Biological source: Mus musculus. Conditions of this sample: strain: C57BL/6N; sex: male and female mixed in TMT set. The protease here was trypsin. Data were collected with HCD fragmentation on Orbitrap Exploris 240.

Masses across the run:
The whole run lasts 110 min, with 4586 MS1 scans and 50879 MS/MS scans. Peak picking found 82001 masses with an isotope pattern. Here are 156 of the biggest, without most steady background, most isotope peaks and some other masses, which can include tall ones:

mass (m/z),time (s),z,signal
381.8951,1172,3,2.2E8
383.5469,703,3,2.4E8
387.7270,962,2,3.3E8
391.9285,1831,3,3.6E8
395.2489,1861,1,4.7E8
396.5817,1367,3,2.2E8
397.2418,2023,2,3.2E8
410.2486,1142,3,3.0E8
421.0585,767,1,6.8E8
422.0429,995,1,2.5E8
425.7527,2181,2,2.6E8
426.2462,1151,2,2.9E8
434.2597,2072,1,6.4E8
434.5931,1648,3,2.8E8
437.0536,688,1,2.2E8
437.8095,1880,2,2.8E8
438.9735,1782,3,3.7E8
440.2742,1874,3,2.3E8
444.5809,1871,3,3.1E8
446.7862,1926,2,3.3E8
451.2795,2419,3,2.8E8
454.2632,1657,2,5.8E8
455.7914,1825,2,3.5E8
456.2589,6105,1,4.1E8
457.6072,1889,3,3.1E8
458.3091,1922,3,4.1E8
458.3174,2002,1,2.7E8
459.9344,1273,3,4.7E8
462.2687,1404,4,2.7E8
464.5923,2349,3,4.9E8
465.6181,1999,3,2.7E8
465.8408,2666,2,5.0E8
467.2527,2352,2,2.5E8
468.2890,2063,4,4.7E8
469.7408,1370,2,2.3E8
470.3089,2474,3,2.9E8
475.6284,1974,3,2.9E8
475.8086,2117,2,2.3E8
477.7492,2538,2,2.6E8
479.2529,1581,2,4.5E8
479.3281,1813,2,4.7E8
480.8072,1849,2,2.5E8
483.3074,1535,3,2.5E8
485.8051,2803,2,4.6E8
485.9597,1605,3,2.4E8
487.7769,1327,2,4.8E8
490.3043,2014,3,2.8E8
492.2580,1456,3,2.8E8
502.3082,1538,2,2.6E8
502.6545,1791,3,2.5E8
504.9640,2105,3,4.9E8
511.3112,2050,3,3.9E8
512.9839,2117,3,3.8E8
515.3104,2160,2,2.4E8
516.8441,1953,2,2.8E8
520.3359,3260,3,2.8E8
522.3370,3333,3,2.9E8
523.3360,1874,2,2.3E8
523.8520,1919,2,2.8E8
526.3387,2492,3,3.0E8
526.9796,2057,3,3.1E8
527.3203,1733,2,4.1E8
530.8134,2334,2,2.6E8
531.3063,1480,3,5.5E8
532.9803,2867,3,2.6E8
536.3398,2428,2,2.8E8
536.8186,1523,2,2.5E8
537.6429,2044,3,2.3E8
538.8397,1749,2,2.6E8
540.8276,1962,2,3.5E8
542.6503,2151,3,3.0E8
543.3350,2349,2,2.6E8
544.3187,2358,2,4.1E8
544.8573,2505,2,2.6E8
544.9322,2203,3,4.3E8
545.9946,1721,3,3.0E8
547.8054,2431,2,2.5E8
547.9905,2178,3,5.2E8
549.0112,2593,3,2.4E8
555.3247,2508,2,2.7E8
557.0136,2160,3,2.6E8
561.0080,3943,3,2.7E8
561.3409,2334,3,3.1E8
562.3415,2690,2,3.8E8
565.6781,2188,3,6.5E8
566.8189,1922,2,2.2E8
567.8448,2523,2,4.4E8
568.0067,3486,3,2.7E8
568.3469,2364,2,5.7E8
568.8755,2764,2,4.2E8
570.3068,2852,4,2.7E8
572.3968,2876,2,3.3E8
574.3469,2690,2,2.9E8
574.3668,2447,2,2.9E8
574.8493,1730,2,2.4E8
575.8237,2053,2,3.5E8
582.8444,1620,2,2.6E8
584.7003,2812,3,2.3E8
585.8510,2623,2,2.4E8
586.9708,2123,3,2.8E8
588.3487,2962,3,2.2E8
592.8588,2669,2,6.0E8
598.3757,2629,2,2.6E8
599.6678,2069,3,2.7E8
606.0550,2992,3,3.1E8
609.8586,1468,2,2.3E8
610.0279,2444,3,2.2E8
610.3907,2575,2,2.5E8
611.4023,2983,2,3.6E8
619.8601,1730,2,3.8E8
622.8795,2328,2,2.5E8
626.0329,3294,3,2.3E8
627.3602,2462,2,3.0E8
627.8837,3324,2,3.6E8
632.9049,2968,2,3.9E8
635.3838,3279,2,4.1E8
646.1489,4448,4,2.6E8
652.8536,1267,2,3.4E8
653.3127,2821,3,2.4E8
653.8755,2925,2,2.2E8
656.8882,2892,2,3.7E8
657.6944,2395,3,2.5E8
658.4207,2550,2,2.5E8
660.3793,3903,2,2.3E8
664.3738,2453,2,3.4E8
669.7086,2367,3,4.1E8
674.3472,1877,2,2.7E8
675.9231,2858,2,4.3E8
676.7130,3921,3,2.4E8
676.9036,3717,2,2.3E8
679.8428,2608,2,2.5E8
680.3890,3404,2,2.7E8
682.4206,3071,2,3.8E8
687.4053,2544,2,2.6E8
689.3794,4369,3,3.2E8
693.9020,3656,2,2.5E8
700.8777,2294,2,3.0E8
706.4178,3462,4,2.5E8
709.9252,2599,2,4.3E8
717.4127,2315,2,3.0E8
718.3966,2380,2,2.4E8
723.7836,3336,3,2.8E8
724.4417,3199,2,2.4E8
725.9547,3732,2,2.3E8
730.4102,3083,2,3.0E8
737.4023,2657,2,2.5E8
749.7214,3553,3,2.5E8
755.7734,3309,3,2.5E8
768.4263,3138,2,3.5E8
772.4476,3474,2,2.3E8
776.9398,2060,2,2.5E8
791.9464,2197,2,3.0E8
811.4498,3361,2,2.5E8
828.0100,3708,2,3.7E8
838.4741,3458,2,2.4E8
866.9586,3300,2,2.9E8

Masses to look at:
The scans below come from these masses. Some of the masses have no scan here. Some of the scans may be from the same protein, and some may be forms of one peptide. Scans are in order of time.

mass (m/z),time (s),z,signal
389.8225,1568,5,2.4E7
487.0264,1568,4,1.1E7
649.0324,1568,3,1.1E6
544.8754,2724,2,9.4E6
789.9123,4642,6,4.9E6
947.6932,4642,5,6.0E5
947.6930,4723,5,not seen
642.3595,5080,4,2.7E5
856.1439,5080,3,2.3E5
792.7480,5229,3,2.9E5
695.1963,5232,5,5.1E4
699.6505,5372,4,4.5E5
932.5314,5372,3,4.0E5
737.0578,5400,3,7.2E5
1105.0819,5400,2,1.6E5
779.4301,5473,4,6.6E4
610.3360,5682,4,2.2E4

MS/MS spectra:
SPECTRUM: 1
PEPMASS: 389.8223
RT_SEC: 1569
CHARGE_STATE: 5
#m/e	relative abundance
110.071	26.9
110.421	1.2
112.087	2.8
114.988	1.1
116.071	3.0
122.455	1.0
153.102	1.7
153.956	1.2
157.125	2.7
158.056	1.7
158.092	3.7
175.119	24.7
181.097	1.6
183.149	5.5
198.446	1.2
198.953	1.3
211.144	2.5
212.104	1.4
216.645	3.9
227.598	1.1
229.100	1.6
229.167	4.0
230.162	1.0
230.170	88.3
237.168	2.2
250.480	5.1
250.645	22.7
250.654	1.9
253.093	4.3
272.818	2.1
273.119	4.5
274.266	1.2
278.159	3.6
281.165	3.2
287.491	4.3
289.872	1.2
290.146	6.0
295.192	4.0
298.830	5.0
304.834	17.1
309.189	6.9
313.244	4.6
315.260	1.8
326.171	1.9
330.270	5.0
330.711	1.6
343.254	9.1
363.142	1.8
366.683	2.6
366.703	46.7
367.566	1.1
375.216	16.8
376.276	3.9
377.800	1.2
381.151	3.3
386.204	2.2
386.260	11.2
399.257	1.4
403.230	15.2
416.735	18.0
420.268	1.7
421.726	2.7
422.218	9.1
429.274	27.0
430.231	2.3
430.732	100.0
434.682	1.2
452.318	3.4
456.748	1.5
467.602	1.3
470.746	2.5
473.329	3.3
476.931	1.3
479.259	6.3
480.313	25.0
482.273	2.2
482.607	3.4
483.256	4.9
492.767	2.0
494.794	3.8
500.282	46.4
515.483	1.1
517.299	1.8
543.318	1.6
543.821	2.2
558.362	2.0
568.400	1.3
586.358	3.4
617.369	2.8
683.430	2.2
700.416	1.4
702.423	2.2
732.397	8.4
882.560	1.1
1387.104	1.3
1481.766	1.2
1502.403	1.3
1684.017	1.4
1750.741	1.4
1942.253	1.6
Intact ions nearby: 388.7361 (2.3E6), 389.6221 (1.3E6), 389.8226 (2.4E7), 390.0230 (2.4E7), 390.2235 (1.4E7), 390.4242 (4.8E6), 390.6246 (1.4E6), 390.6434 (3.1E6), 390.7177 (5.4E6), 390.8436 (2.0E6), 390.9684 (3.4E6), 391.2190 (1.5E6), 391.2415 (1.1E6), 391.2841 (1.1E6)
Ions assigned: {"y1 +R": 175.119, "y2 +D": 290.146, "y3 +L": 403.230, "y4 +P": 500.282, "y4 2+": 250.645, "y5 2+ +K(+229.16)": 429.274, "y6 2+ +M": 494.794, "y7 2+ +P": 543.318, "b1 +(+229.16)-I": 343.254, "b2 +H": 480.313, "b3 +H": 617.369, "b3 2+": 309.189, "b4 +D": 732.397, "b4 2+": 366.703, "b5 2+ +Q": 430.732, "b5 3+": 287.491, "b6 2+ +P": 479.259, "b8 3+ +MK(+229.16)": 482.607, "y1-NH3": 158.092, "y2-NH3": 273.119, "y3-NH3": 386.204, "y4-H2O": 482.273, "y4-NH3": 483.256, "y5-H2O 2+": 420.268, "b5-H2O 2+": 421.726, "b5-NH3 2+": 422.218, "b6-NH3 2+": 470.746, "a1": 315.260, "a2": 452.318, "int(PL-CO)": 183.149, "int(PL)": 211.144, "int(PM)": 229.100, "int(HD)": 253.093, "int(PLD)": 326.171, "int(HDQ)": 381.151, "int(K(+229.16)PL)": 568.400, "int(PMK(+229.16))": 586.358, "int(K(+229.16)PLD)": 683.430, "imm(H)": 110.071, "imm(R-NH3)": 112.087, "intact tag": 230.170}
Candidate: (+229.16)-IHHDQPMK(+229.16)PLDR
Posterior probability: 0.99

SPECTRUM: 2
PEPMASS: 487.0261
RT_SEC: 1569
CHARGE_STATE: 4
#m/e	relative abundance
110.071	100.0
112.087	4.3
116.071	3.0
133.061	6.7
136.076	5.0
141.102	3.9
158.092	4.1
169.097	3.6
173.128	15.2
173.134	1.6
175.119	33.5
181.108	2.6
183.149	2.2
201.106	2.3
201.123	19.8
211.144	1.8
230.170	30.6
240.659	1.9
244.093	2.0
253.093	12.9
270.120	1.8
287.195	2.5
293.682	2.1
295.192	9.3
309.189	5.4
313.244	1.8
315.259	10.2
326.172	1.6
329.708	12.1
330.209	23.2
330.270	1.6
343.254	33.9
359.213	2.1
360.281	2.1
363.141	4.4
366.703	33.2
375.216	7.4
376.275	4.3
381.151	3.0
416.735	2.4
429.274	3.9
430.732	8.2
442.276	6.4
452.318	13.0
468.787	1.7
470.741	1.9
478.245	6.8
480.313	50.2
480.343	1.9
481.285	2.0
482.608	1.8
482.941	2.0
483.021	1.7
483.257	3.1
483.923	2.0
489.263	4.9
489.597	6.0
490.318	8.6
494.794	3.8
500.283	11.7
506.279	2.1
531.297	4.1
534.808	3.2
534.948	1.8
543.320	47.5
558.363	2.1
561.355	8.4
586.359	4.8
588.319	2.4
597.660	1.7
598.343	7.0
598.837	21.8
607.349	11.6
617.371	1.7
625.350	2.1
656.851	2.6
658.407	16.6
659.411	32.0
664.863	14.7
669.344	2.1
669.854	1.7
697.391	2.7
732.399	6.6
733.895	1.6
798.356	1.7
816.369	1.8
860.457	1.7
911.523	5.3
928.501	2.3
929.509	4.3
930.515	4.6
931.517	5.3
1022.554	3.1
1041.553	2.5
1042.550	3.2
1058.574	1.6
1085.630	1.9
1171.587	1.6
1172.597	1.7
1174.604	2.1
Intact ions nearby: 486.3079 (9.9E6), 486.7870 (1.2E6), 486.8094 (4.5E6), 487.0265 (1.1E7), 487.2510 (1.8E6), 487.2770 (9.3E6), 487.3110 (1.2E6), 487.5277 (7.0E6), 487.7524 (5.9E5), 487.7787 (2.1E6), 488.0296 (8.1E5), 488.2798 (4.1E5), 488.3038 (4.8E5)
The same neutral mass as scan 1, at another charge and at about the same time. Shared peaks include scan 1's b4 2+, b5 2+, b8 3+, y1, y4, y5 2+, y6 2+ and y7 2+.
Ions assigned: {"y1 +R": 175.119, "y4 +PLD": 500.283, "y5 2+ +K(+229.16)": 429.274, "y6 2+ +M": 494.794, "y7 +P": 1085.630, "y7 2+": 543.320, "y8 2+ +Q": 607.349, "y9 2+ +D": 664.863, "y10 3+ +H": 489.263, "y11 3+ +H": 534.948, "b1 +(+229.16)-I": 343.254, "b2 +H": 480.313, "b2 2+": 240.659, "b3 +H": 617.371, "b3 2+": 309.189, "b4 +D": 732.399, "b4 2+": 366.703, "b5 +Q": 860.457, "b5 2+": 430.732, "b8 3+ +PMK(+229.16)": 482.608, "y1-NH3": 158.092, "y4-NH3": 483.257, "y7-NH3 2+": 534.808, "y8-H2O 2+": 598.343, "y8-NH3 2+": 598.837, "b6-NH3 2+": 470.741, "a1": 315.259, "a2": 452.318, "int(PL-CO)": 183.149, "int(PL)": 211.144, "int(DQ)": 244.093, "int(HD)": 253.093, "int(PLD)": 326.172, "int(HDQ)": 381.151, "int(PMK(+229.16))": 586.359, "int(PMK(+229.16)PLD)": 911.523, "imm(H)": 110.071, "imm(R-NH3)": 112.087, "intact tag": 230.170, "b8 3+ iso1": 482.941, "y10 3+ iso1": 489.597}
Candidate: (+229.16)-IHHDQPMK(+229.16)PLDR
Posterior probability: 0.99

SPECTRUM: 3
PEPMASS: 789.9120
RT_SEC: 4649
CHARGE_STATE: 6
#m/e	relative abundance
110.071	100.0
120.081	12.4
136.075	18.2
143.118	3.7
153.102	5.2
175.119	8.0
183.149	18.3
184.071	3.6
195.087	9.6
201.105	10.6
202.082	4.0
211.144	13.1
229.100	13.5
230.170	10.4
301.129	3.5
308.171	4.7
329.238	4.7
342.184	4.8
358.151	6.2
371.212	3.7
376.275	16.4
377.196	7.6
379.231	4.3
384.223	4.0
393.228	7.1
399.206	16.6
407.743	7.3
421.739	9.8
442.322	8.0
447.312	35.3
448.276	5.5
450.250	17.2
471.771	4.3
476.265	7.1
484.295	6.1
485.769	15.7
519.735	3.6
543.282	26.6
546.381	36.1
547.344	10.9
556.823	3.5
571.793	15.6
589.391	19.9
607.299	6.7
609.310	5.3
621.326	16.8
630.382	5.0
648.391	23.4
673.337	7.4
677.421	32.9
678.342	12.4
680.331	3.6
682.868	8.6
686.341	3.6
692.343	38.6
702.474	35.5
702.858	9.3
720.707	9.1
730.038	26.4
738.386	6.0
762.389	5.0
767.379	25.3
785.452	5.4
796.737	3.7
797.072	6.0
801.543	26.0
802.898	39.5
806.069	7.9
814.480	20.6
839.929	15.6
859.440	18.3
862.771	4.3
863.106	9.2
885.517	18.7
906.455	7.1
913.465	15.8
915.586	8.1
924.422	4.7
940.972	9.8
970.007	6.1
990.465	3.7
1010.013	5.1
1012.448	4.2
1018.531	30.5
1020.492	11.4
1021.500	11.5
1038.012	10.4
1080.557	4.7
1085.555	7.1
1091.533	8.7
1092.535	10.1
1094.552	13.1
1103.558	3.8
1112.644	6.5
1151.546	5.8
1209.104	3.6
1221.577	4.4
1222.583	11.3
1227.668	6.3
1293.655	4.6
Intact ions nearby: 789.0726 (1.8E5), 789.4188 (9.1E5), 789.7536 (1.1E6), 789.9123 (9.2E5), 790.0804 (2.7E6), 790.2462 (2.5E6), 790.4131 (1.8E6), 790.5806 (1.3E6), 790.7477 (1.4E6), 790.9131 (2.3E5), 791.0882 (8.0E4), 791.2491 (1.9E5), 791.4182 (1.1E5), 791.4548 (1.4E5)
Ions assigned: {"y1 +K(+229.16)": 376.275, "y2 +A": 447.312, "y3 +V": 546.381, "y4 +M": 677.421, "y5 +H": 814.480, "y5 2+": 407.743, "y6 +A": 885.517, "y8 +NI": 1112.644, "y8 2+": 556.823, "y9 +D": 1227.668, "y10 2+ +H": 682.868, "y13 2+ +GEQ": 839.929, "y14 2+ +F": 913.465, "y14 3+": 609.310, "y15 2+ +L": 970.007, "y16 2+ +P": 1018.531, "b2 +(+229.16)-AF": 448.276, "b3 +V": 547.344, "b4 +T": 648.391, "b5 +H": 785.452, "b5 2+": 393.228, "b6 2+ +G": 421.739, "b7 2+ +G": 450.250, "b8 2+ +A": 485.769, "b9 +N(+0.98)": 1085.555, "b9 2+": 543.282, "b10 2+ +G": 571.793, "b11 2+ +V": 621.326, "b12 2+ +Y": 702.858, "b13 2+ +E": 767.379, "b14 2+ +A": 802.898, "b15 2+ +I": 859.440, "b16 2+ +Y": 940.972, "b17 3+ +H": 673.337, "b18 2+ +G": 1038.012, "b18 3+": 692.343, "b19 2+ +I": 1094.552, "b19 3+": 730.038, "b20 3+ +P": 762.389, "b21 3+ +M": 806.069, "b23 2+ +IG": 1293.655, "b23 3+": 862.771, "y11-NH3 2+": 738.386, "y16-NH3 2+": 1010.013, "b4-H2O": 630.382, "b5-H2O 2+": 384.223, "int(IP-CO)": 183.149, "int(HG)": 195.087, "int(PM-CO)": 201.105, "int(IP)": 211.144, "int(PM)": 229.100, "int(YH)": 301.129, "int(HGI)": 308.171, "int(IPM)": 342.184, "int(YHG)": 358.151, "int(GIPM)": 399.206, "imm(H)": 110.071, "imm(F)": 120.081, "imm(Y)": 136.075, "intact tag": 230.170, "b23 3+ iso1": 863.106}
Candidate: (+229.16)-AFVTHGGAN(+0.98)GVYEAIYHGIPMIGIPLFGEQHDNIAHMVAK(+229.16)
Posterior probability: 0.99

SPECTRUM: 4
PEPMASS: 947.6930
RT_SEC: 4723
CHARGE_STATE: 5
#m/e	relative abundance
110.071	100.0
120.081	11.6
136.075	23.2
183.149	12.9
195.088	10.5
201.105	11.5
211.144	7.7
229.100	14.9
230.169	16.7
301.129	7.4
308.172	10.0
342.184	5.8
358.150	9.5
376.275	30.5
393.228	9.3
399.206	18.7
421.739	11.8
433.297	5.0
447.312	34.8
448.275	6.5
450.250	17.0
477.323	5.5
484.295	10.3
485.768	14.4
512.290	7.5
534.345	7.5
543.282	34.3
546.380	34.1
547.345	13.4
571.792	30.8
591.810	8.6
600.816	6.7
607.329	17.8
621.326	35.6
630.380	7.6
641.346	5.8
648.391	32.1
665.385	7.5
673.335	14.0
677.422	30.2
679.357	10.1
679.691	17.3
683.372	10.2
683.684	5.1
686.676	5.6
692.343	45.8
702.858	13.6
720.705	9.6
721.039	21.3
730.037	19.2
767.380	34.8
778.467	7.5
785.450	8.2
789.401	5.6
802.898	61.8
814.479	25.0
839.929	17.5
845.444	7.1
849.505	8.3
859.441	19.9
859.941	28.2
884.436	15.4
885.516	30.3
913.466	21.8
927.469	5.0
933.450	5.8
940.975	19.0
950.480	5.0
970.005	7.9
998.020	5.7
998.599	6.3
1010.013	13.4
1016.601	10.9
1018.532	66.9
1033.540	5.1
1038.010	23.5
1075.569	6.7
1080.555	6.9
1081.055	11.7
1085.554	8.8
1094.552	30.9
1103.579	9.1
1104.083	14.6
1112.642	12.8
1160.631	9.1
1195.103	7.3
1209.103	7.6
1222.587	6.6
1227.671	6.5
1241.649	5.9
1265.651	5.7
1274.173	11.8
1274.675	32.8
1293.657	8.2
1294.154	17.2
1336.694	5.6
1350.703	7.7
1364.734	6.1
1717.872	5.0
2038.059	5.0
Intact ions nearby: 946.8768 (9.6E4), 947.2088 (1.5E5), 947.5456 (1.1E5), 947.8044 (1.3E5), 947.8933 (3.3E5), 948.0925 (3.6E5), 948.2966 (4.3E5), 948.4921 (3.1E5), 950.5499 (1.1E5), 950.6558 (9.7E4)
Same neutral mass as scan 3, in a different charge state. The peaks in common include scan 3's y5, y6, y8, y9, y13 2+, y14 2+, y15 2+ and y16 2+.
Ions assigned: {"y1 +K(+229.16)": 376.275, "y2 +A": 447.312, "y3 +V": 546.380, "y4 +M": 677.422, "y5 +H": 814.479, "y6 +A": 885.516, "y7 +I": 998.599, "y8 +N": 1112.642, "y9 +D": 1227.671, "y10 +H": 1364.734, "y13 2+ +GEQ": 839.929, "y14 2+ +F": 913.466, "y15 2+ +L": 970.005, "y16 2+ +P": 1018.532, "y16 3+": 679.357, "y18 2+ +GI": 1103.579, "y21 2+ +PMI": 1274.173, "b2 +(+229.16)-AF": 448.275, "b3 +V": 547.345, "b4 +T": 648.391, "b5 +H": 785.450, "b5 2+": 393.228, "b6 2+ +G": 421.739, "b7 2+ +G": 450.250, "b8 2+ +A": 485.768, "b9 +N(+0.98)": 1085.554, "b9 2+": 543.282, "b10 2+ +G": 571.792, "b11 +V": 1241.649, "b11 2+": 621.326, "b12 2+ +Y": 702.858, "b13 2+ +E": 767.380, "b14 2+ +A": 802.898, "b15 +I": 1717.872, "b15 2+": 859.441, "b16 2+ +Y": 940.975, "b17 3+ +H": 673.335, "b18 2+ +G": 1038.010, "b18 3+": 692.343, "b19 2+ +I": 1094.552, "b19 3+": 730.037, "b23 2+": 1293.657, "y16-NH3 2+": 1010.013, "y21-NH3 2+": 1265.651, "y23-NH3 2+": 1350.703, "b4-H2O": 630.380, "int(IP-CO)": 183.149, "int(HG)": 195.088, "int(PM-CO)": 201.105, "int(IP)": 211.144, "int(PM)": 229.100, "int(YH)": 301.129, "int(HGI)": 308.172, "int(IPM)": 342.184, "int(YHG)": 358.150, "int(GIPM)": 399.206, "int(PMIGI)": 512.290, "imm(H)": 110.071, "imm(F)": 120.081, "imm(Y)": 136.075, "intact tag": 230.169, "y16 3+ iso1": 679.691, "b15 2+ iso1": 859.941, "y18 2+ iso1": 1104.083, "y21 2+ iso1": 1274.675, "b23 2+ iso1": 1294.154}
Candidate: (+229.16)-AFVTHGGAN(+0.98)GVYEAIYHGIPMIGIPLFGEQHDNIAHMVAK(+229.16)
Posterior probability: 0.99

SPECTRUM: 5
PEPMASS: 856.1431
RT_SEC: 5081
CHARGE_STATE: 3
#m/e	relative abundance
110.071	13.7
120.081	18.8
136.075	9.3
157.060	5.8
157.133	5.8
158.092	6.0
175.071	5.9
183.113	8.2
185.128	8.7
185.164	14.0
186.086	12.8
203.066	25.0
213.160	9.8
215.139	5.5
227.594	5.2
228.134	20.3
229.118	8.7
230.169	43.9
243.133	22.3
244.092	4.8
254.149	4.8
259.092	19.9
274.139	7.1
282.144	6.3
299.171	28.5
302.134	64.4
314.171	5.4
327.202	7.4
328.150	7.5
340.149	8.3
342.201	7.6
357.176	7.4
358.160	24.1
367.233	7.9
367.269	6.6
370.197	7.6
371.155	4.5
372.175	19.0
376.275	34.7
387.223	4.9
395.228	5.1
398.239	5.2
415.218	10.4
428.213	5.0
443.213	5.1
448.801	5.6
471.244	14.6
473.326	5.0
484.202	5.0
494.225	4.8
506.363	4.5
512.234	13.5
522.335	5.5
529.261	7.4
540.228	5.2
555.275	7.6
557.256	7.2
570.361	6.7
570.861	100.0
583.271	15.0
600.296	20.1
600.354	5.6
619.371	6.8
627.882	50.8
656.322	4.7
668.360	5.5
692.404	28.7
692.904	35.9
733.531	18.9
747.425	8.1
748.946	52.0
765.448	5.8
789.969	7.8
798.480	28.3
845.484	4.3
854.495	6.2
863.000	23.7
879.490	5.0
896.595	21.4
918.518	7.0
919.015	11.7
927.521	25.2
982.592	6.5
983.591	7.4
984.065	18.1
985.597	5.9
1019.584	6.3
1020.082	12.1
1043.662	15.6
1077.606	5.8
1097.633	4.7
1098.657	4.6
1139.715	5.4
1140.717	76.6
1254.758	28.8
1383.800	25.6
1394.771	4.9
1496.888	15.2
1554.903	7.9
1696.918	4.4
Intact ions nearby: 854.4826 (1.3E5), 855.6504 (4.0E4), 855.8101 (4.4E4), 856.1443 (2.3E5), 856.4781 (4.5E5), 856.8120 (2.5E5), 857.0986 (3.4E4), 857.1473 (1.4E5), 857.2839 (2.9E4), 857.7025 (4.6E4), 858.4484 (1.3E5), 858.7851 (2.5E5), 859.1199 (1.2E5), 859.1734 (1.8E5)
Ions assigned: {"y1 +K(+229.16)": 376.275, "y2 +K(+229.16)": 733.531, "y2 2+": 367.269, "y3 +Y": 896.595, "y3 2+": 448.801, "y4 +F": 1043.662, "y4 2+": 522.335, "y5 +P": 1140.717, "y5 2+": 570.861, "y6 +N": 1254.758, "y6 2+": 627.882, "y7 +E": 1383.800, "y7 2+": 692.404, "y8 +I": 1496.888, "y8 2+": 748.946, "y9 2+ +V": 798.480, "y10 2+ +E": 863.000, "y11 2+ +E": 927.521, "y12 2+ +L": 984.065, "y13 2+ +A": 1019.584, "b2 +SD": 203.066, "b3 +V": 302.134, "b4 +L": 415.218, "b5 +N": 529.261, "b6 +A": 600.296, "y6-NH3 2+": 619.371, "y9-NH3 2+": 789.969, "y10-NH3 2+": 854.495, "y11-H2O 2+": 918.518, "y11-NH3 2+": 919.015, "b5-NH3": 512.234, "b6-NH3": 583.271, "a2": 175.071, "a3": 274.139, "a4": 387.223, "int(AL-CO)": 157.133, "int(NA-CO)": 158.092, "int(AL)": 185.128, "int(VL-CO)": 185.164, "int(NA)": 186.086, "int(VL)": 213.160, "int(LE-CO)": 215.139, "int(LN)": 228.134, "int(EV)": 229.118, "int(LE)": 243.133, "int(EN)": 244.092, "int(EE)": 259.092, "int(LNA)": 299.171, "int(ALE)": 314.171, "int(VLN)": 327.202, "int(EEV-H2O)": 340.149, "int(EVI)": 342.201, "int(IEN)": 357.176, "int(EEV)": 358.160, "int(LEE)": 372.175, "int(VLNA)": 398.239, "int(NALE)": 428.213, "int(ALEE)": 443.213, "int(LEEV)": 471.244, "int(PFYK(+229.16))": 765.448, "imm(F)": 120.081, "imm(Y)": 136.075, "intact tag": 230.169, "y7 2+ iso1": 692.904, "y13 2+ iso1": 1020.082}
Candidate: SDVLNALEEVIENPFYK(+229.16)K(+229.16)
Posterior probability: 0.99

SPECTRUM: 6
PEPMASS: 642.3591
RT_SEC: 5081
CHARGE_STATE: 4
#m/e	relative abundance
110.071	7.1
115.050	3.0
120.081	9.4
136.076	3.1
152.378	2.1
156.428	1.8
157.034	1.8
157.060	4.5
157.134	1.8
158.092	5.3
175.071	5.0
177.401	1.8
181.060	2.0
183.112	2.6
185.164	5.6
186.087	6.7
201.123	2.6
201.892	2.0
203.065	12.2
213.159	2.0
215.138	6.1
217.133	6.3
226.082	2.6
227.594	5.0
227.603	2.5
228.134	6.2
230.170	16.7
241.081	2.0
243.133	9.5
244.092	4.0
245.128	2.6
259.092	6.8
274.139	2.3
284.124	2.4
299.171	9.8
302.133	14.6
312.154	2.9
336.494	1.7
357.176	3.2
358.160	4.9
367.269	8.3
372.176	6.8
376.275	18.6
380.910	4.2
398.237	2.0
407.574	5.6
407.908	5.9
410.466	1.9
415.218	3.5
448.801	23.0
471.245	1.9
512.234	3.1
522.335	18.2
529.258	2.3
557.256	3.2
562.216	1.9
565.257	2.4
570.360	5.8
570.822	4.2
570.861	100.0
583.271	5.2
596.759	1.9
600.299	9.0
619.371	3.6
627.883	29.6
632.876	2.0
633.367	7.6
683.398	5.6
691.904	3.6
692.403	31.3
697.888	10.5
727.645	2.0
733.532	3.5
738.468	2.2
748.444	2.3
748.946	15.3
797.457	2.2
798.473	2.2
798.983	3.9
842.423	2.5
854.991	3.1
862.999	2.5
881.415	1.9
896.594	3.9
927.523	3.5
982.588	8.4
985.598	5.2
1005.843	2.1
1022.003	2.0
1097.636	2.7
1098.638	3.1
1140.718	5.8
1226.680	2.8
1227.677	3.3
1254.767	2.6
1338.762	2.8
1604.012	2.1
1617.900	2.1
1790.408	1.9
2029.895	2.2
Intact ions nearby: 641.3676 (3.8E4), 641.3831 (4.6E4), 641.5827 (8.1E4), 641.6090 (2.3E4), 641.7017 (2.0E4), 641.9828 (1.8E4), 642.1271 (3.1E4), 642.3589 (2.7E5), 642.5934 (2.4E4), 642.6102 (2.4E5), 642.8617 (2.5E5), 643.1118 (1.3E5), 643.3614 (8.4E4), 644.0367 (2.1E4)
The same neutral mass as scan 5, in a different charge state and at about the same time. Shared peaks include scan 5's y5 2+, y6, y6 2+, y7 2+, y8 2+, y9 2+, y10 2+ and y11 2+.
Ions assigned: {"y1 +K(+229.16)": 376.275, "y2 +K(+229.16)": 733.532, "y2 2+": 367.269, "y3 +Y": 896.594, "y3 2+": 448.801, "y4 2+ +F": 522.335, "y5 +P": 1140.718, "y5 2+": 570.861, "y5 3+": 380.910, "y6 +N": 1254.767, "y6 2+": 627.883, "y7 2+ +E": 692.403, "y8 2+ +I": 748.946, "y9 2+ +V": 798.473, "y10 2+ +E": 862.999, "y11 2+ +E": 927.523, "b2 +SD": 203.065, "b3 +V": 302.133, "b4 +L": 415.218, "b5 +N": 529.258, "b6 +A": 600.299, "b8 +LE": 842.423, "y6-NH3 2+": 619.371, "y7-H2O 2+": 683.398, "b3-H2O": 284.124, "b5-NH3": 512.234, "b6-NH3": 583.271, "a2": 175.071, "a3": 274.139, "int(NA-CO)": 158.092, "int(VL-CO)": 185.164, "int(NA)": 186.087, "int(VL)": 213.159, "int(LE-CO)": 215.138, "int(PF-CO)": 217.133, "int(EN-H2O)": 226.082, "int(LN)": 228.134, "int(EE-H2O)": 241.081, "int(LE)": 243.133, "int(EN)": 244.092, "int(PF)": 245.128, "int(EE)": 259.092, "int(LNA)": 299.171, "int(IEN)": 357.176, "int(EEV)": 358.160, "int(LEE)": 372.176, "int(VLNA)": 398.237, "int(LEEV)": 471.245, "imm(F)": 120.081, "imm(Y)": 136.076, "intact tag": 230.170}
Candidate: SDVLNALEEVIENPFYK(+229.16)K(+229.16)
Posterior probability: 0.99

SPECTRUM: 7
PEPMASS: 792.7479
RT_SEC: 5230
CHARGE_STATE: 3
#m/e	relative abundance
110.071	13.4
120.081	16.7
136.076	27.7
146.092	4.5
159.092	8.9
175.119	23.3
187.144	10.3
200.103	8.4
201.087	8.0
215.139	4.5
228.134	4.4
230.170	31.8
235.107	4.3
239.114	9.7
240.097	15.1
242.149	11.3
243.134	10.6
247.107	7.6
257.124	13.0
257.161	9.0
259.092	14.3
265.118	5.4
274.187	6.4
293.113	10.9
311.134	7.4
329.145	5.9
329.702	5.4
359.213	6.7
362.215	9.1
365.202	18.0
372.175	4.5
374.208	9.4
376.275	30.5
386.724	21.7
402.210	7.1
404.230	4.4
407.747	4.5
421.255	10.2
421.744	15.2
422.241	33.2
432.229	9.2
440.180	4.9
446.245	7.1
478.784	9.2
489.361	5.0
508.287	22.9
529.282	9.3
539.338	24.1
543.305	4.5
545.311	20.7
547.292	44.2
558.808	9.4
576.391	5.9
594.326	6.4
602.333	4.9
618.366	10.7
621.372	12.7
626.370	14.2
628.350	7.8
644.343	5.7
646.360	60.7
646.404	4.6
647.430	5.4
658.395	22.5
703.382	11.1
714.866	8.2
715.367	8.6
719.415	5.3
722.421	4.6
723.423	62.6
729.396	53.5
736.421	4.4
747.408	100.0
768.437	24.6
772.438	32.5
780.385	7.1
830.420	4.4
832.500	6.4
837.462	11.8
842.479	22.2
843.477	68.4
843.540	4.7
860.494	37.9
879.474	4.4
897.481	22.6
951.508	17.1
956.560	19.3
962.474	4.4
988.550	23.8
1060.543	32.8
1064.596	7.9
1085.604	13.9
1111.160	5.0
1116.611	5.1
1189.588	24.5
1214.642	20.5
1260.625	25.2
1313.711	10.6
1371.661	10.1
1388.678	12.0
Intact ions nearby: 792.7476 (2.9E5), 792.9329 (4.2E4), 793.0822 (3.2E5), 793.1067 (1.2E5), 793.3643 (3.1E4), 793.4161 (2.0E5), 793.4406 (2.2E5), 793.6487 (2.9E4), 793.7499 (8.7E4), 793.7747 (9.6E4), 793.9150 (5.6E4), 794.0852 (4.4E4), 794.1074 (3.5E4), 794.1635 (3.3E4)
Ions assigned: {"y1 +R": 175.119, "y2 +V": 274.187, "y3 +F": 421.255, "y4 +S": 508.287, "y5 +L": 621.372, "y6 +F": 768.437, "y7 +E": 897.481, "y8 +Y": 1060.543, "y9 +E": 1189.588, "y10 +A": 1260.625, "y11 +Q": 1388.678, "b1 +(+229.16)-E": 359.213, "b2 +S": 446.245, "b3 +T": 547.292, "b4 +V": 646.360, "b5 +T": 747.408, "b6 +L": 860.494, "b7 +Q": 988.550, "b8 +Q": 1116.611, "y2-NH3": 257.161, "y3-NH3": 404.230, "y7-H2O": 879.474, "y11-NH3": 1371.661, "b3-H2O": 529.282, "b4-H2O": 628.350, "b5-H2O": 729.396, "b6-H2O": 842.479, "a4": 618.366, "a5": 719.415, "a6": 832.500, "int(TL-CO)": 187.144, "int(QA)": 200.103, "int(AE)": 201.087, "int(TL)": 215.139, "int(SF)": 235.107, "int(LQ)": 242.149, "int(QQ)": 257.124, "int(EY-CO)": 265.118, "int(EY)": 293.113, "int(QAE-H2O)": 311.134, "int(QAE)": 329.145, "int(YEF)": 440.180, "imm(F)": 120.081, "imm(Y)": 136.076, "intact tag": 230.170}
Candidate: (+229.16)-ESTVTLQQAEYEFLSFVR
Posterior probability: 0.99
Likely also present: (+229.16)-SDLLNALEEVINNPSYK(+229.16) (3+), giving y1 376.275, b2 432.229, y2 539.338, b3 545.311, y3 626.370, b4 658.395, y4 723.423, b5 772.438, y5 837.462, b6 843.477, y6 951.508, b7 956.560, y7 1064.596, b8 1085.604, b9 1214.642, b10 1313.711

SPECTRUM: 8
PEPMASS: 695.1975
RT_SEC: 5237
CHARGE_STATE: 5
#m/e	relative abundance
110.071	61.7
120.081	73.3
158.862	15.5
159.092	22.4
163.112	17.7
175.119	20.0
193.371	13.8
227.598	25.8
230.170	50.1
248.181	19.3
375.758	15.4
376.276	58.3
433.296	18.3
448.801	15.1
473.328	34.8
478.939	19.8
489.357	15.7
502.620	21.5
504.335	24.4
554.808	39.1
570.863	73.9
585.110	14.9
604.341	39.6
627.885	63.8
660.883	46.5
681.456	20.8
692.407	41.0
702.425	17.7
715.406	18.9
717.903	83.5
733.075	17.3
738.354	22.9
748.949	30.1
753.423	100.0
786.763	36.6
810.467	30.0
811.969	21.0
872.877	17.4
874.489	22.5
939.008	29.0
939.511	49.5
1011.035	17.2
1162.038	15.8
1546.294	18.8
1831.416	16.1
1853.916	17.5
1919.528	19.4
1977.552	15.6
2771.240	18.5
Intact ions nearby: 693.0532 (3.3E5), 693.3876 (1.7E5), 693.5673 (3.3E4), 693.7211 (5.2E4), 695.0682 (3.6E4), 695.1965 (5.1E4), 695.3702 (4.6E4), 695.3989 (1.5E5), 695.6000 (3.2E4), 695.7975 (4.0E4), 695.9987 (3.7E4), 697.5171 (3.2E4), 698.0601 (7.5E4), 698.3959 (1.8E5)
Compared with scan 5, this peptide measures about 905.54 Da heavier. Recurring here: that scan's y1, y3 2+, y5 2+, y6 2+, y7 2+ and y8 2+.
Ions assigned: {"y1 +K(+229.16)": 376.276, "y3 2+ +YK(+229.16)": 448.801, "y5 2+ +PF": 570.863, "y6 2+ +N": 627.885, "y7 2+ +E": 692.407, "y8 2+ +I": 748.949, "b6 2+": 554.808, "b7 2+ +V": 604.341, "b8 2+ +L": 660.883, "b9 2+ +N": 717.903, "b10 2+ +A": 753.423, "b12 2+ +LE": 874.489, "b13 2+ +E": 939.008, "imm(F)": 120.081, "intact tag": 230.170, "b13 2+ iso1": 939.511}
Candidate: (+229.16)-TMSK(+229.16)SDVLNALEEVIENPFYK(+229.16)K(+229.16)
Posterior probability: 0.99

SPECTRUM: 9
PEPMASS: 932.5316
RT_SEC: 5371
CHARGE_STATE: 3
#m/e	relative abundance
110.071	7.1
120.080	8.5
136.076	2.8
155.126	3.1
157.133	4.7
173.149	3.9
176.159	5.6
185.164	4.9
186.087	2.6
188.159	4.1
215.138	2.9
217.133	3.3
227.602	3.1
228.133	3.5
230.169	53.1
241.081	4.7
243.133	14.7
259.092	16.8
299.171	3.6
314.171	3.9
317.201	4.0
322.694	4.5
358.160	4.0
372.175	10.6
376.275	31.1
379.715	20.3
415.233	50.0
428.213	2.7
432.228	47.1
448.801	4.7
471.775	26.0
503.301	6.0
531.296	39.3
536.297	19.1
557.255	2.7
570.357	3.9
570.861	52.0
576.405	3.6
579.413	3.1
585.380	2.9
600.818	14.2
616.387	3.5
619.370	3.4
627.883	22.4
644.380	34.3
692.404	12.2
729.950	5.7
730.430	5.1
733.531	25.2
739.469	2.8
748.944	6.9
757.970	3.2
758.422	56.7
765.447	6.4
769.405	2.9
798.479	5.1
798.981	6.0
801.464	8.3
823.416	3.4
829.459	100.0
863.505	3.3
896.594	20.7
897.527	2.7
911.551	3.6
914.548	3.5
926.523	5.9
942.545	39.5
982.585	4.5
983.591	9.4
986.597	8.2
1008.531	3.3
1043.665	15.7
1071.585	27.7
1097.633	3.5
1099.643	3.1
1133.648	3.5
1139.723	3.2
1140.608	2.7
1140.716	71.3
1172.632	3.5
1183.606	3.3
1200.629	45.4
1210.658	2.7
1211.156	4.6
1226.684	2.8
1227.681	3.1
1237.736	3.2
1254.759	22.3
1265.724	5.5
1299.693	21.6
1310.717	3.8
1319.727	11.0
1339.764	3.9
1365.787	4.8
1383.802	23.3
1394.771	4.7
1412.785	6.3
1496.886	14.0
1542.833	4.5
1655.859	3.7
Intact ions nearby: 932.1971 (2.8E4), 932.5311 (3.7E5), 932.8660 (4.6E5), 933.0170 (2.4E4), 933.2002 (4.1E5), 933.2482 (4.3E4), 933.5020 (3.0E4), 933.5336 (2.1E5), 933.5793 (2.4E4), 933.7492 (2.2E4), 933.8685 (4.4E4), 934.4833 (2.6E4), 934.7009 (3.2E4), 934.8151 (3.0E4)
Relative to scan 5, this peptide measures about 229.17 Da heavier. Recurring here: that scan's y5 2+, y6, y6 2+, y7, y7 2+, y8, y8 2+ and y9 2+. Shifted by that mass: scan 5's b2 to 432.228, b3 to 531.296, b4 to 644.380, b5 to 758.422, b6 to 829.459.
Ions assigned: {"y1 +K(+229.16)": 376.275, "y2 +K(+229.16)": 733.531, "y3 +Y": 896.594, "y3 2+": 448.801, "y4 +F": 1043.665, "y5 +P": 1140.716, "y5 2+": 570.861, "y6 +N": 1254.759, "y6 2+": 627.883, "y7 +E": 1383.802, "y7 2+": 692.404, "y8 +I": 1496.886, "y8 2+": 748.944, "y9 2+ +V": 798.479, "b1 +(+229.16)-S": 317.201, "b2 +D": 432.228, "b3 +V": 531.296, "b4 +L": 644.380, "b5 +N": 758.422, "b6 +A": 829.459, "b7 +L": 942.545, "b8 +E": 1071.585, "b9 +E": 1200.629, "b10 +V": 1299.693, "b11 +I": 1412.785, "b13 +EN": 1655.859, "b17 2+": 1210.658, "y6-NH3": 1237.736, "y6-NH3 2+": 619.370, "y7-H2O": 1365.787, "b9-NH3": 1183.606, "b11-H2O": 1394.771, "a3": 503.301, "a4": 616.387, "a5": 730.430, "a6": 801.464, "a7": 914.548, "a9": 1172.632, "precursor-H2O 3+": 926.523, "int(NA)": 186.087, "int(LE-CO)": 215.138, "int(LN)": 228.133, "int(EE-H2O)": 241.081, "int(LE)": 243.133, "int(EE)": 259.092, "int(LNA)": 299.171, "int(ALE)": 314.171, "int(EEV)": 358.160, "int(LEE)": 372.175, "int(NALE)": 428.213, "int(PFYK(+229.16))": 765.447, "imm(F)": 120.080, "imm(Y)": 136.076, "intact tag": 230.169, "y9 2+ iso1": 798.981, "b17 2+ iso1": 1211.156}
Candidate: (+229.16)-SDVLNALEEVIENPFYK(+229.16)K(+229.16)
Posterior probability: 0.99

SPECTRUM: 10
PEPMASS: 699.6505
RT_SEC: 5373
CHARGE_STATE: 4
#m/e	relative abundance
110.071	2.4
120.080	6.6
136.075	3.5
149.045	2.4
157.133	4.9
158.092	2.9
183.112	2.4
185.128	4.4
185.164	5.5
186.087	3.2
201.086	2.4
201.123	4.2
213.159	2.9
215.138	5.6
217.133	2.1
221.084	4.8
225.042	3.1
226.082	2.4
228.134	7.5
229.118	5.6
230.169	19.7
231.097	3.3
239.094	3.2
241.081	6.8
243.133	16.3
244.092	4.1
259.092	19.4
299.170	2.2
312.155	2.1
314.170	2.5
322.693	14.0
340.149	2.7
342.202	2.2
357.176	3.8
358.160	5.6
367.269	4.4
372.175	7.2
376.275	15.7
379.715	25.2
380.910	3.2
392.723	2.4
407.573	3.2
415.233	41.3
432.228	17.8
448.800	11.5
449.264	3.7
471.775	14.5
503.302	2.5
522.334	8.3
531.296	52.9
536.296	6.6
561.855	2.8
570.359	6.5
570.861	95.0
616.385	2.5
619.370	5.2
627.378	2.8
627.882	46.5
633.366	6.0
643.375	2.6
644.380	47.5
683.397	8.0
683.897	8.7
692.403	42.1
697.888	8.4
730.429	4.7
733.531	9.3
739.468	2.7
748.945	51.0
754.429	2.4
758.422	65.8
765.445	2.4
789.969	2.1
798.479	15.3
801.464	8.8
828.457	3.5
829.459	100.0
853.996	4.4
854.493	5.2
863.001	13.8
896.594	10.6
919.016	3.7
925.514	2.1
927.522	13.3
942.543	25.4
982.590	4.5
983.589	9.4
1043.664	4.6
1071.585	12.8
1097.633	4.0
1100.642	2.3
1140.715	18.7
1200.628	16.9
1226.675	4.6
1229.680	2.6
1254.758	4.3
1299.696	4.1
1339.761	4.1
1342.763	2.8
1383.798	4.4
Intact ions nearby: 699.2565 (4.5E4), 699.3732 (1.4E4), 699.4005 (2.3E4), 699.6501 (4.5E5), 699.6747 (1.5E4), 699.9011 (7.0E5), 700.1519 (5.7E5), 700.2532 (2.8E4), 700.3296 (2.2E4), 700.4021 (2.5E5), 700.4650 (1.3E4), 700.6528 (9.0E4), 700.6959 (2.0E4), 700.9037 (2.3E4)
Same neutral mass as scan 9, at another charge and at about the same time. The peaks in common include scan 9's y5, y5 2+, y6, y6 2+, y7, y7 2+, y8 2+ and y9 2+.
Ions assigned: {"y1 +K(+229.16)": 376.275, "y2 +K(+229.16)": 733.531, "y2 2+": 367.269, "y3 +Y": 896.594, "y3 2+": 448.800, "y4 +F": 1043.664, "y4 2+": 522.334, "y5 +P": 1140.715, "y5 2+": 570.861, "y5 3+": 380.910, "y6 +N": 1254.758, "y6 2+": 627.882, "y7 +E": 1383.798, "y7 2+": 692.403, "y8 2+ +I": 748.945, "y9 2+ +V": 798.479, "y10 2+ +E": 863.001, "y11 2+ +E": 927.522, "b2 +(+229.16)-SD": 432.228, "b3 +V": 531.296, "b4 +L": 644.380, "b5 +N": 758.422, "b6 +A": 829.459, "b7 +L": 942.543, "b8 +E": 1071.585, "b9 +E": 1200.628, "b10 +V": 1299.696, "y6-NH3 2+": 619.370, "y7-H2O 2+": 683.397, "y7-NH3 2+": 683.897, "y9-NH3 2+": 789.969, "y10-H2O 2+": 853.996, "y10-NH3 2+": 854.493, "y11-NH3 2+": 919.016, "b7-NH3": 925.514, "a3": 503.302, "a4": 616.385, "a5": 730.429, "a6": 801.464, "int(AL-CO)": 157.133, "int(NA-CO)": 158.092, "int(AL)": 185.128, "int(VL-CO)": 185.164, "int(NA)": 186.087, "int(EV-CO)": 201.123, "int(VL)": 213.159, "int(LE-CO)": 215.138, "int(EN-H2O)": 226.082, "int(LN)": 228.134, "int(EV)": 229.118, "int(EE-CO)": 231.097, "int(EE-H2O)": 241.081, "int(LE)": 243.133, "int(EN)": 244.092, "int(EE)": 259.092, "int(LNA)": 299.170, "int(ALE)": 314.170, "int(EEV-H2O)": 340.149, "int(EVI)": 342.202, "int(IEN)": 357.176, "int(EEV)": 358.160, "int(LEE)": 372.175, "int(PFYK(+229.16))": 765.445, "imm(F)": 120.080, "imm(Y)": 136.075, "intact tag": 230.169}
Candidate: (+229.16)-SDVLNALEEVIENPFYK(+229.16)K(+229.16)
Posterior probability: 0.99

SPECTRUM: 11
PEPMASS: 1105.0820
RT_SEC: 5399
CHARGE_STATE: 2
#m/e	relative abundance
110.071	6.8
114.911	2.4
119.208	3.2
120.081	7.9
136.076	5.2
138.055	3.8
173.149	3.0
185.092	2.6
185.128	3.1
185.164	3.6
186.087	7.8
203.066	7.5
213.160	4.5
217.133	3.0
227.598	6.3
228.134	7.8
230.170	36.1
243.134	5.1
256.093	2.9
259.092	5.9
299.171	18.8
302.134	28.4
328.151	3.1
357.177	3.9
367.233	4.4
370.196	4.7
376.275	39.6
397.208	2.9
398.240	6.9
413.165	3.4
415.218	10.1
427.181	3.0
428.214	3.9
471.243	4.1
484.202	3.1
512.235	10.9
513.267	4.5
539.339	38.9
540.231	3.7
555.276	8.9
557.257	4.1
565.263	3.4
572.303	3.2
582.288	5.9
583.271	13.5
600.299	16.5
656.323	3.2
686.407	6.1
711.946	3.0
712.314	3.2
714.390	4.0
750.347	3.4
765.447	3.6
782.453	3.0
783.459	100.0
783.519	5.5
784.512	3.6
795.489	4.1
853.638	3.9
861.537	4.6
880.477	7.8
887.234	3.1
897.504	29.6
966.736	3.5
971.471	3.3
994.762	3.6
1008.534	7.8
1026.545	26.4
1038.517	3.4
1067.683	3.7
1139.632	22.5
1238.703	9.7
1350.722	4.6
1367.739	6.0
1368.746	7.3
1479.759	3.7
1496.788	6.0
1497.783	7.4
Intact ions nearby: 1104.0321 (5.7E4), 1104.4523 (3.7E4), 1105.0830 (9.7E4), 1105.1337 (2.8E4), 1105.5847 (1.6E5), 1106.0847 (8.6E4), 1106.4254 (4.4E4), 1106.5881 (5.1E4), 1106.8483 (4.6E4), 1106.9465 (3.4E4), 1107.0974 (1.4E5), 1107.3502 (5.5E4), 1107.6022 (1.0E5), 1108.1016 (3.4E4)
Relative to scan 6, the neutral mass is about 357.26 Da lighter. Recurring here: scan 6's b2, b3, b4, b6 and y1. Shifted by that mass: that scan's y3 to 539.339 (y2 here), y5 to 783.459 (y4 here), y6 to 897.504 (y5 here).
Ions assigned: {"y1 +K(+229.16)": 376.275, "y2 +Y": 539.339, "y3 +F": 686.407, "y4 +P": 783.459, "y5 +N": 897.504, "y6 +E": 1026.545, "y7 +I": 1139.632, "y8 +V": 1238.703, "y9 +E": 1367.739, "y10 +E": 1496.788, "b2 +SD": 203.066, "b3 +V": 302.134, "b4 +L": 415.218, "b6 +NA": 600.299, "b9 +LEE": 971.471, "y4-H2O": 765.447, "y5-NH3": 880.477, "y6-H2O": 1008.534, "y9-NH3": 1350.722, "y10-NH3": 1479.759, "b4-H2O": 397.208, "b5-NH3": 512.235, "b6-H2O": 582.288, "b6-NH3": 583.271, "a6": 572.303, "int(AL)": 185.128, "int(VL-CO)": 185.164, "int(NA)": 186.087, "int(VL)": 213.160, "int(LN)": 228.134, "int(LE)": 243.134, "int(EE)": 259.092, "int(LNA)": 299.171, "int(IEN)": 357.177, "int(VLNA)": 398.240, "int(NALE)": 428.214, "int(LEEV)": 471.243, "imm(F)": 120.081, "imm(Y)": 136.076, "intact tag": 230.170, "y9 iso1": 1368.746, "y10 iso1": 1497.783}
Candidate: SDVLNALEEVIENPFYK(+229.16)
Posterior probability: 0.99

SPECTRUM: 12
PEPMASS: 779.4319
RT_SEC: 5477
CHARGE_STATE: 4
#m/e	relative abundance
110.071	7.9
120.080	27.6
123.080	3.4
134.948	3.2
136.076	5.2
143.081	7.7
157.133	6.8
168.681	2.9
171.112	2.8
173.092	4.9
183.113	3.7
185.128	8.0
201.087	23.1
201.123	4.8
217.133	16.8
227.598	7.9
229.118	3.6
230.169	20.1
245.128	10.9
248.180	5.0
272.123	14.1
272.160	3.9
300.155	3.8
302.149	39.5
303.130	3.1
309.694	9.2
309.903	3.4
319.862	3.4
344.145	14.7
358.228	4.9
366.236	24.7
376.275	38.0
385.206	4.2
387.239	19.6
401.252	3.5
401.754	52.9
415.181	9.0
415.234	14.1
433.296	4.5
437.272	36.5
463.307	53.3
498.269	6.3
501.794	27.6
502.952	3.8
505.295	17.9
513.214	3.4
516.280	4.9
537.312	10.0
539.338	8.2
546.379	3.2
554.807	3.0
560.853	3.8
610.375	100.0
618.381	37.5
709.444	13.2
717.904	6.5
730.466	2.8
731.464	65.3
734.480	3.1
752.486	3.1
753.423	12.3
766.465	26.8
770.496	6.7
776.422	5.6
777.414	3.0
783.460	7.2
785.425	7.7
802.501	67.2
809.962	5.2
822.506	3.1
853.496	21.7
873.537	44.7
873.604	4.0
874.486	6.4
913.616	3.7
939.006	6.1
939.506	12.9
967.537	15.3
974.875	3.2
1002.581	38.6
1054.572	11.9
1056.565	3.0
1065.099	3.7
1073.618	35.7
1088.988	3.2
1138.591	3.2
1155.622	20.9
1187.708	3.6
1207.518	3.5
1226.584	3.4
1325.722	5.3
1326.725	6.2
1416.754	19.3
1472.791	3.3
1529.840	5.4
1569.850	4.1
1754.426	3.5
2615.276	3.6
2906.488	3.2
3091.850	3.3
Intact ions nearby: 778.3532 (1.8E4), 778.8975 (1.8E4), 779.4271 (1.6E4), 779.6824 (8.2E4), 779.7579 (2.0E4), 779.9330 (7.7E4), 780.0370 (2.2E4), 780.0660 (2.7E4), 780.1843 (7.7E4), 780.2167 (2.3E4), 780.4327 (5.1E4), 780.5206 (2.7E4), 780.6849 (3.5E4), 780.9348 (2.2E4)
Against scan 8, this peptide measures about 357.25 Da lighter. Shared peaks include scan 8's b6 2+, b9 2+, b10 2+, b12 2+, b13 2+ and y1.
Ions assigned: {"y1 +K(+229.16)": 376.275, "y2 +Y": 539.338, "y4 +PF": 783.460, "b6 2+": 554.807, "b9 2+ +VLN": 717.904, "b10 2+ +A": 753.423, "b11 2+ +L": 809.962, "b12 2+ +E": 874.486, "b13 2+ +E": 939.006, "imm(F)": 120.080, "imm(Y)": 136.076, "intact tag": 230.169, "b13 2+ iso1": 939.506}
Candidate: (+229.16)-TMSK(+229.16)SDVLNALEEVIENPFYK(+229.16)
Posterior probability: 0.90

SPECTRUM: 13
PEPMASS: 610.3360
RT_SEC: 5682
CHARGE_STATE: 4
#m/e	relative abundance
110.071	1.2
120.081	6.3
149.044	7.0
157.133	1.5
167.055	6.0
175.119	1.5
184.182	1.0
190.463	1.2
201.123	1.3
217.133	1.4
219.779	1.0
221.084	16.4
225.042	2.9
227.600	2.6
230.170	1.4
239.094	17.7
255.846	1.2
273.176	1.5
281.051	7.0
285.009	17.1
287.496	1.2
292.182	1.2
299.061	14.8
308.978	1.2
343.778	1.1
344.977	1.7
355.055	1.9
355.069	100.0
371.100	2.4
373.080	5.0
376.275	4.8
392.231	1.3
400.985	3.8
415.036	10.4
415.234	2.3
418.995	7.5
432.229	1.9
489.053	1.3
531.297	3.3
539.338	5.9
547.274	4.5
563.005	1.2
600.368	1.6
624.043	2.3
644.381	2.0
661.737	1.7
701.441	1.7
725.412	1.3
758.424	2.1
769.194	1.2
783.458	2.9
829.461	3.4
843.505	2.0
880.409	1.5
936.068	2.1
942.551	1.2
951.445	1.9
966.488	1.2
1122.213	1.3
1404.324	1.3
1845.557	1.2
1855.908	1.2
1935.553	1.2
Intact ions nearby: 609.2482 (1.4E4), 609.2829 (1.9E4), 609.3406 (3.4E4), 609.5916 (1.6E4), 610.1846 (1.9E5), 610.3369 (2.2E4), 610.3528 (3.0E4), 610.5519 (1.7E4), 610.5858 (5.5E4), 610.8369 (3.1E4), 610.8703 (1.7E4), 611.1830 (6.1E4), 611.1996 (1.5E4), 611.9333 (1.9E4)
Relative to scan 11, this peptide measures about 229.17 Da heavier. Shared peaks include that scan's y1, y2 and y4. Shifted by that mass: scan 11's b2 to 432.229, b3 to 531.297, b4 to 644.381, b6 to 829.461.
Ions assigned: {"y1 +K(+229.16)": 376.275, "y2 +Y": 539.338, "y4 +PF": 783.458, "y4 2+": 392.231, "b2 +(+229.16)-SD": 432.229, "b3 +V": 531.297, "b4 +L": 644.381, "b5 +N": 758.424, "b6 +A": 829.461, "b7 +L": 942.551, "imm(F)": 120.081, "intact tag": 230.170}
Candidate: (+229.16)-SDVLNALEEVIENPFYK(+229.16)
Posterior probability: 0.90

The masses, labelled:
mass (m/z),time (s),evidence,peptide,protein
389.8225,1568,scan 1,(+229.16)-IHHDQPMK(+229.16)PLDR,Ugt2b17
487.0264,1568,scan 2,(+229.16)-IHHDQPMK(+229.16)PLDR,Ugt2b17
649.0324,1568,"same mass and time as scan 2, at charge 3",(+229.16)-IHHDQPMK(+229.16)PLDR,Ugt2b17
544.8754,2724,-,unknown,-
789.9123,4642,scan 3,(+229.16)-AFVTHGGAN(+0.98)GVYEAIYHGIPMIGIPLFGEQHDNIAHMVAK(+229.16),Ugt2b17
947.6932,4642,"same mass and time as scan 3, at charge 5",(+229.16)-AFVTHGGAN(+0.98)GVYEAIYHGIPMIGIPLFGEQHDNIAHMVAK(+229.16),Ugt2b17
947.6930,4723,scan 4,(+229.16)-AFVTHGGAN(+0.98)GVYEAIYHGIPMIGIPLFGEQHDNIAHMVAK(+229.16),Ugt2b17
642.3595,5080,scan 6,SDVLNALEEVIENPFYK(+229.16)K(+229.16),Ugt2b17
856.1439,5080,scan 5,SDVLNALEEVIENPFYK(+229.16)K(+229.16),Ugt2b17
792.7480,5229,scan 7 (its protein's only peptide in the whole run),(+229.16)-ESTVTLQQAEYEFLSFVR,Rexo2 (rests on one peptide)
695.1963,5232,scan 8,(+229.16)-TMSK(+229.16)SDVLNALEEVIENPFYK(+229.16)K(+229.16),Ugt2b17
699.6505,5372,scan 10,(+229.16)-SDVLNALEEVIENPFYK(+229.16)K(+229.16),Ugt2b17
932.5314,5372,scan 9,(+229.16)-SDVLNALEEVIENPFYK(+229.16)K(+229.16),Ugt2b17
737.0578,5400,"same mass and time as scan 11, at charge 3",SDVLNALEEVIENPFYK(+229.16),Ugt2b17
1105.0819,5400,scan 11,SDVLNALEEVIENPFYK(+229.16),Ugt2b17
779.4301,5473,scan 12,(+229.16)-TMSK(+229.16)SDVLNALEEVIENPFYK(+229.16),Ugt2b17
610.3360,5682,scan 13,(+229.16)-SDVLNALEEVIENPFYK(+229.16),Ugt2b17

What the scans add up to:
- Scans 1, 2, 3, 4, 5, 6, 8, 9, 10, 11, 12 and 13: 6 peptides of UDP-glucuronosyltransferase 2B17 (Ugt2b17, P17717). These scans cover residues 371-410, 420-441 and 449-460 of its 530 residues.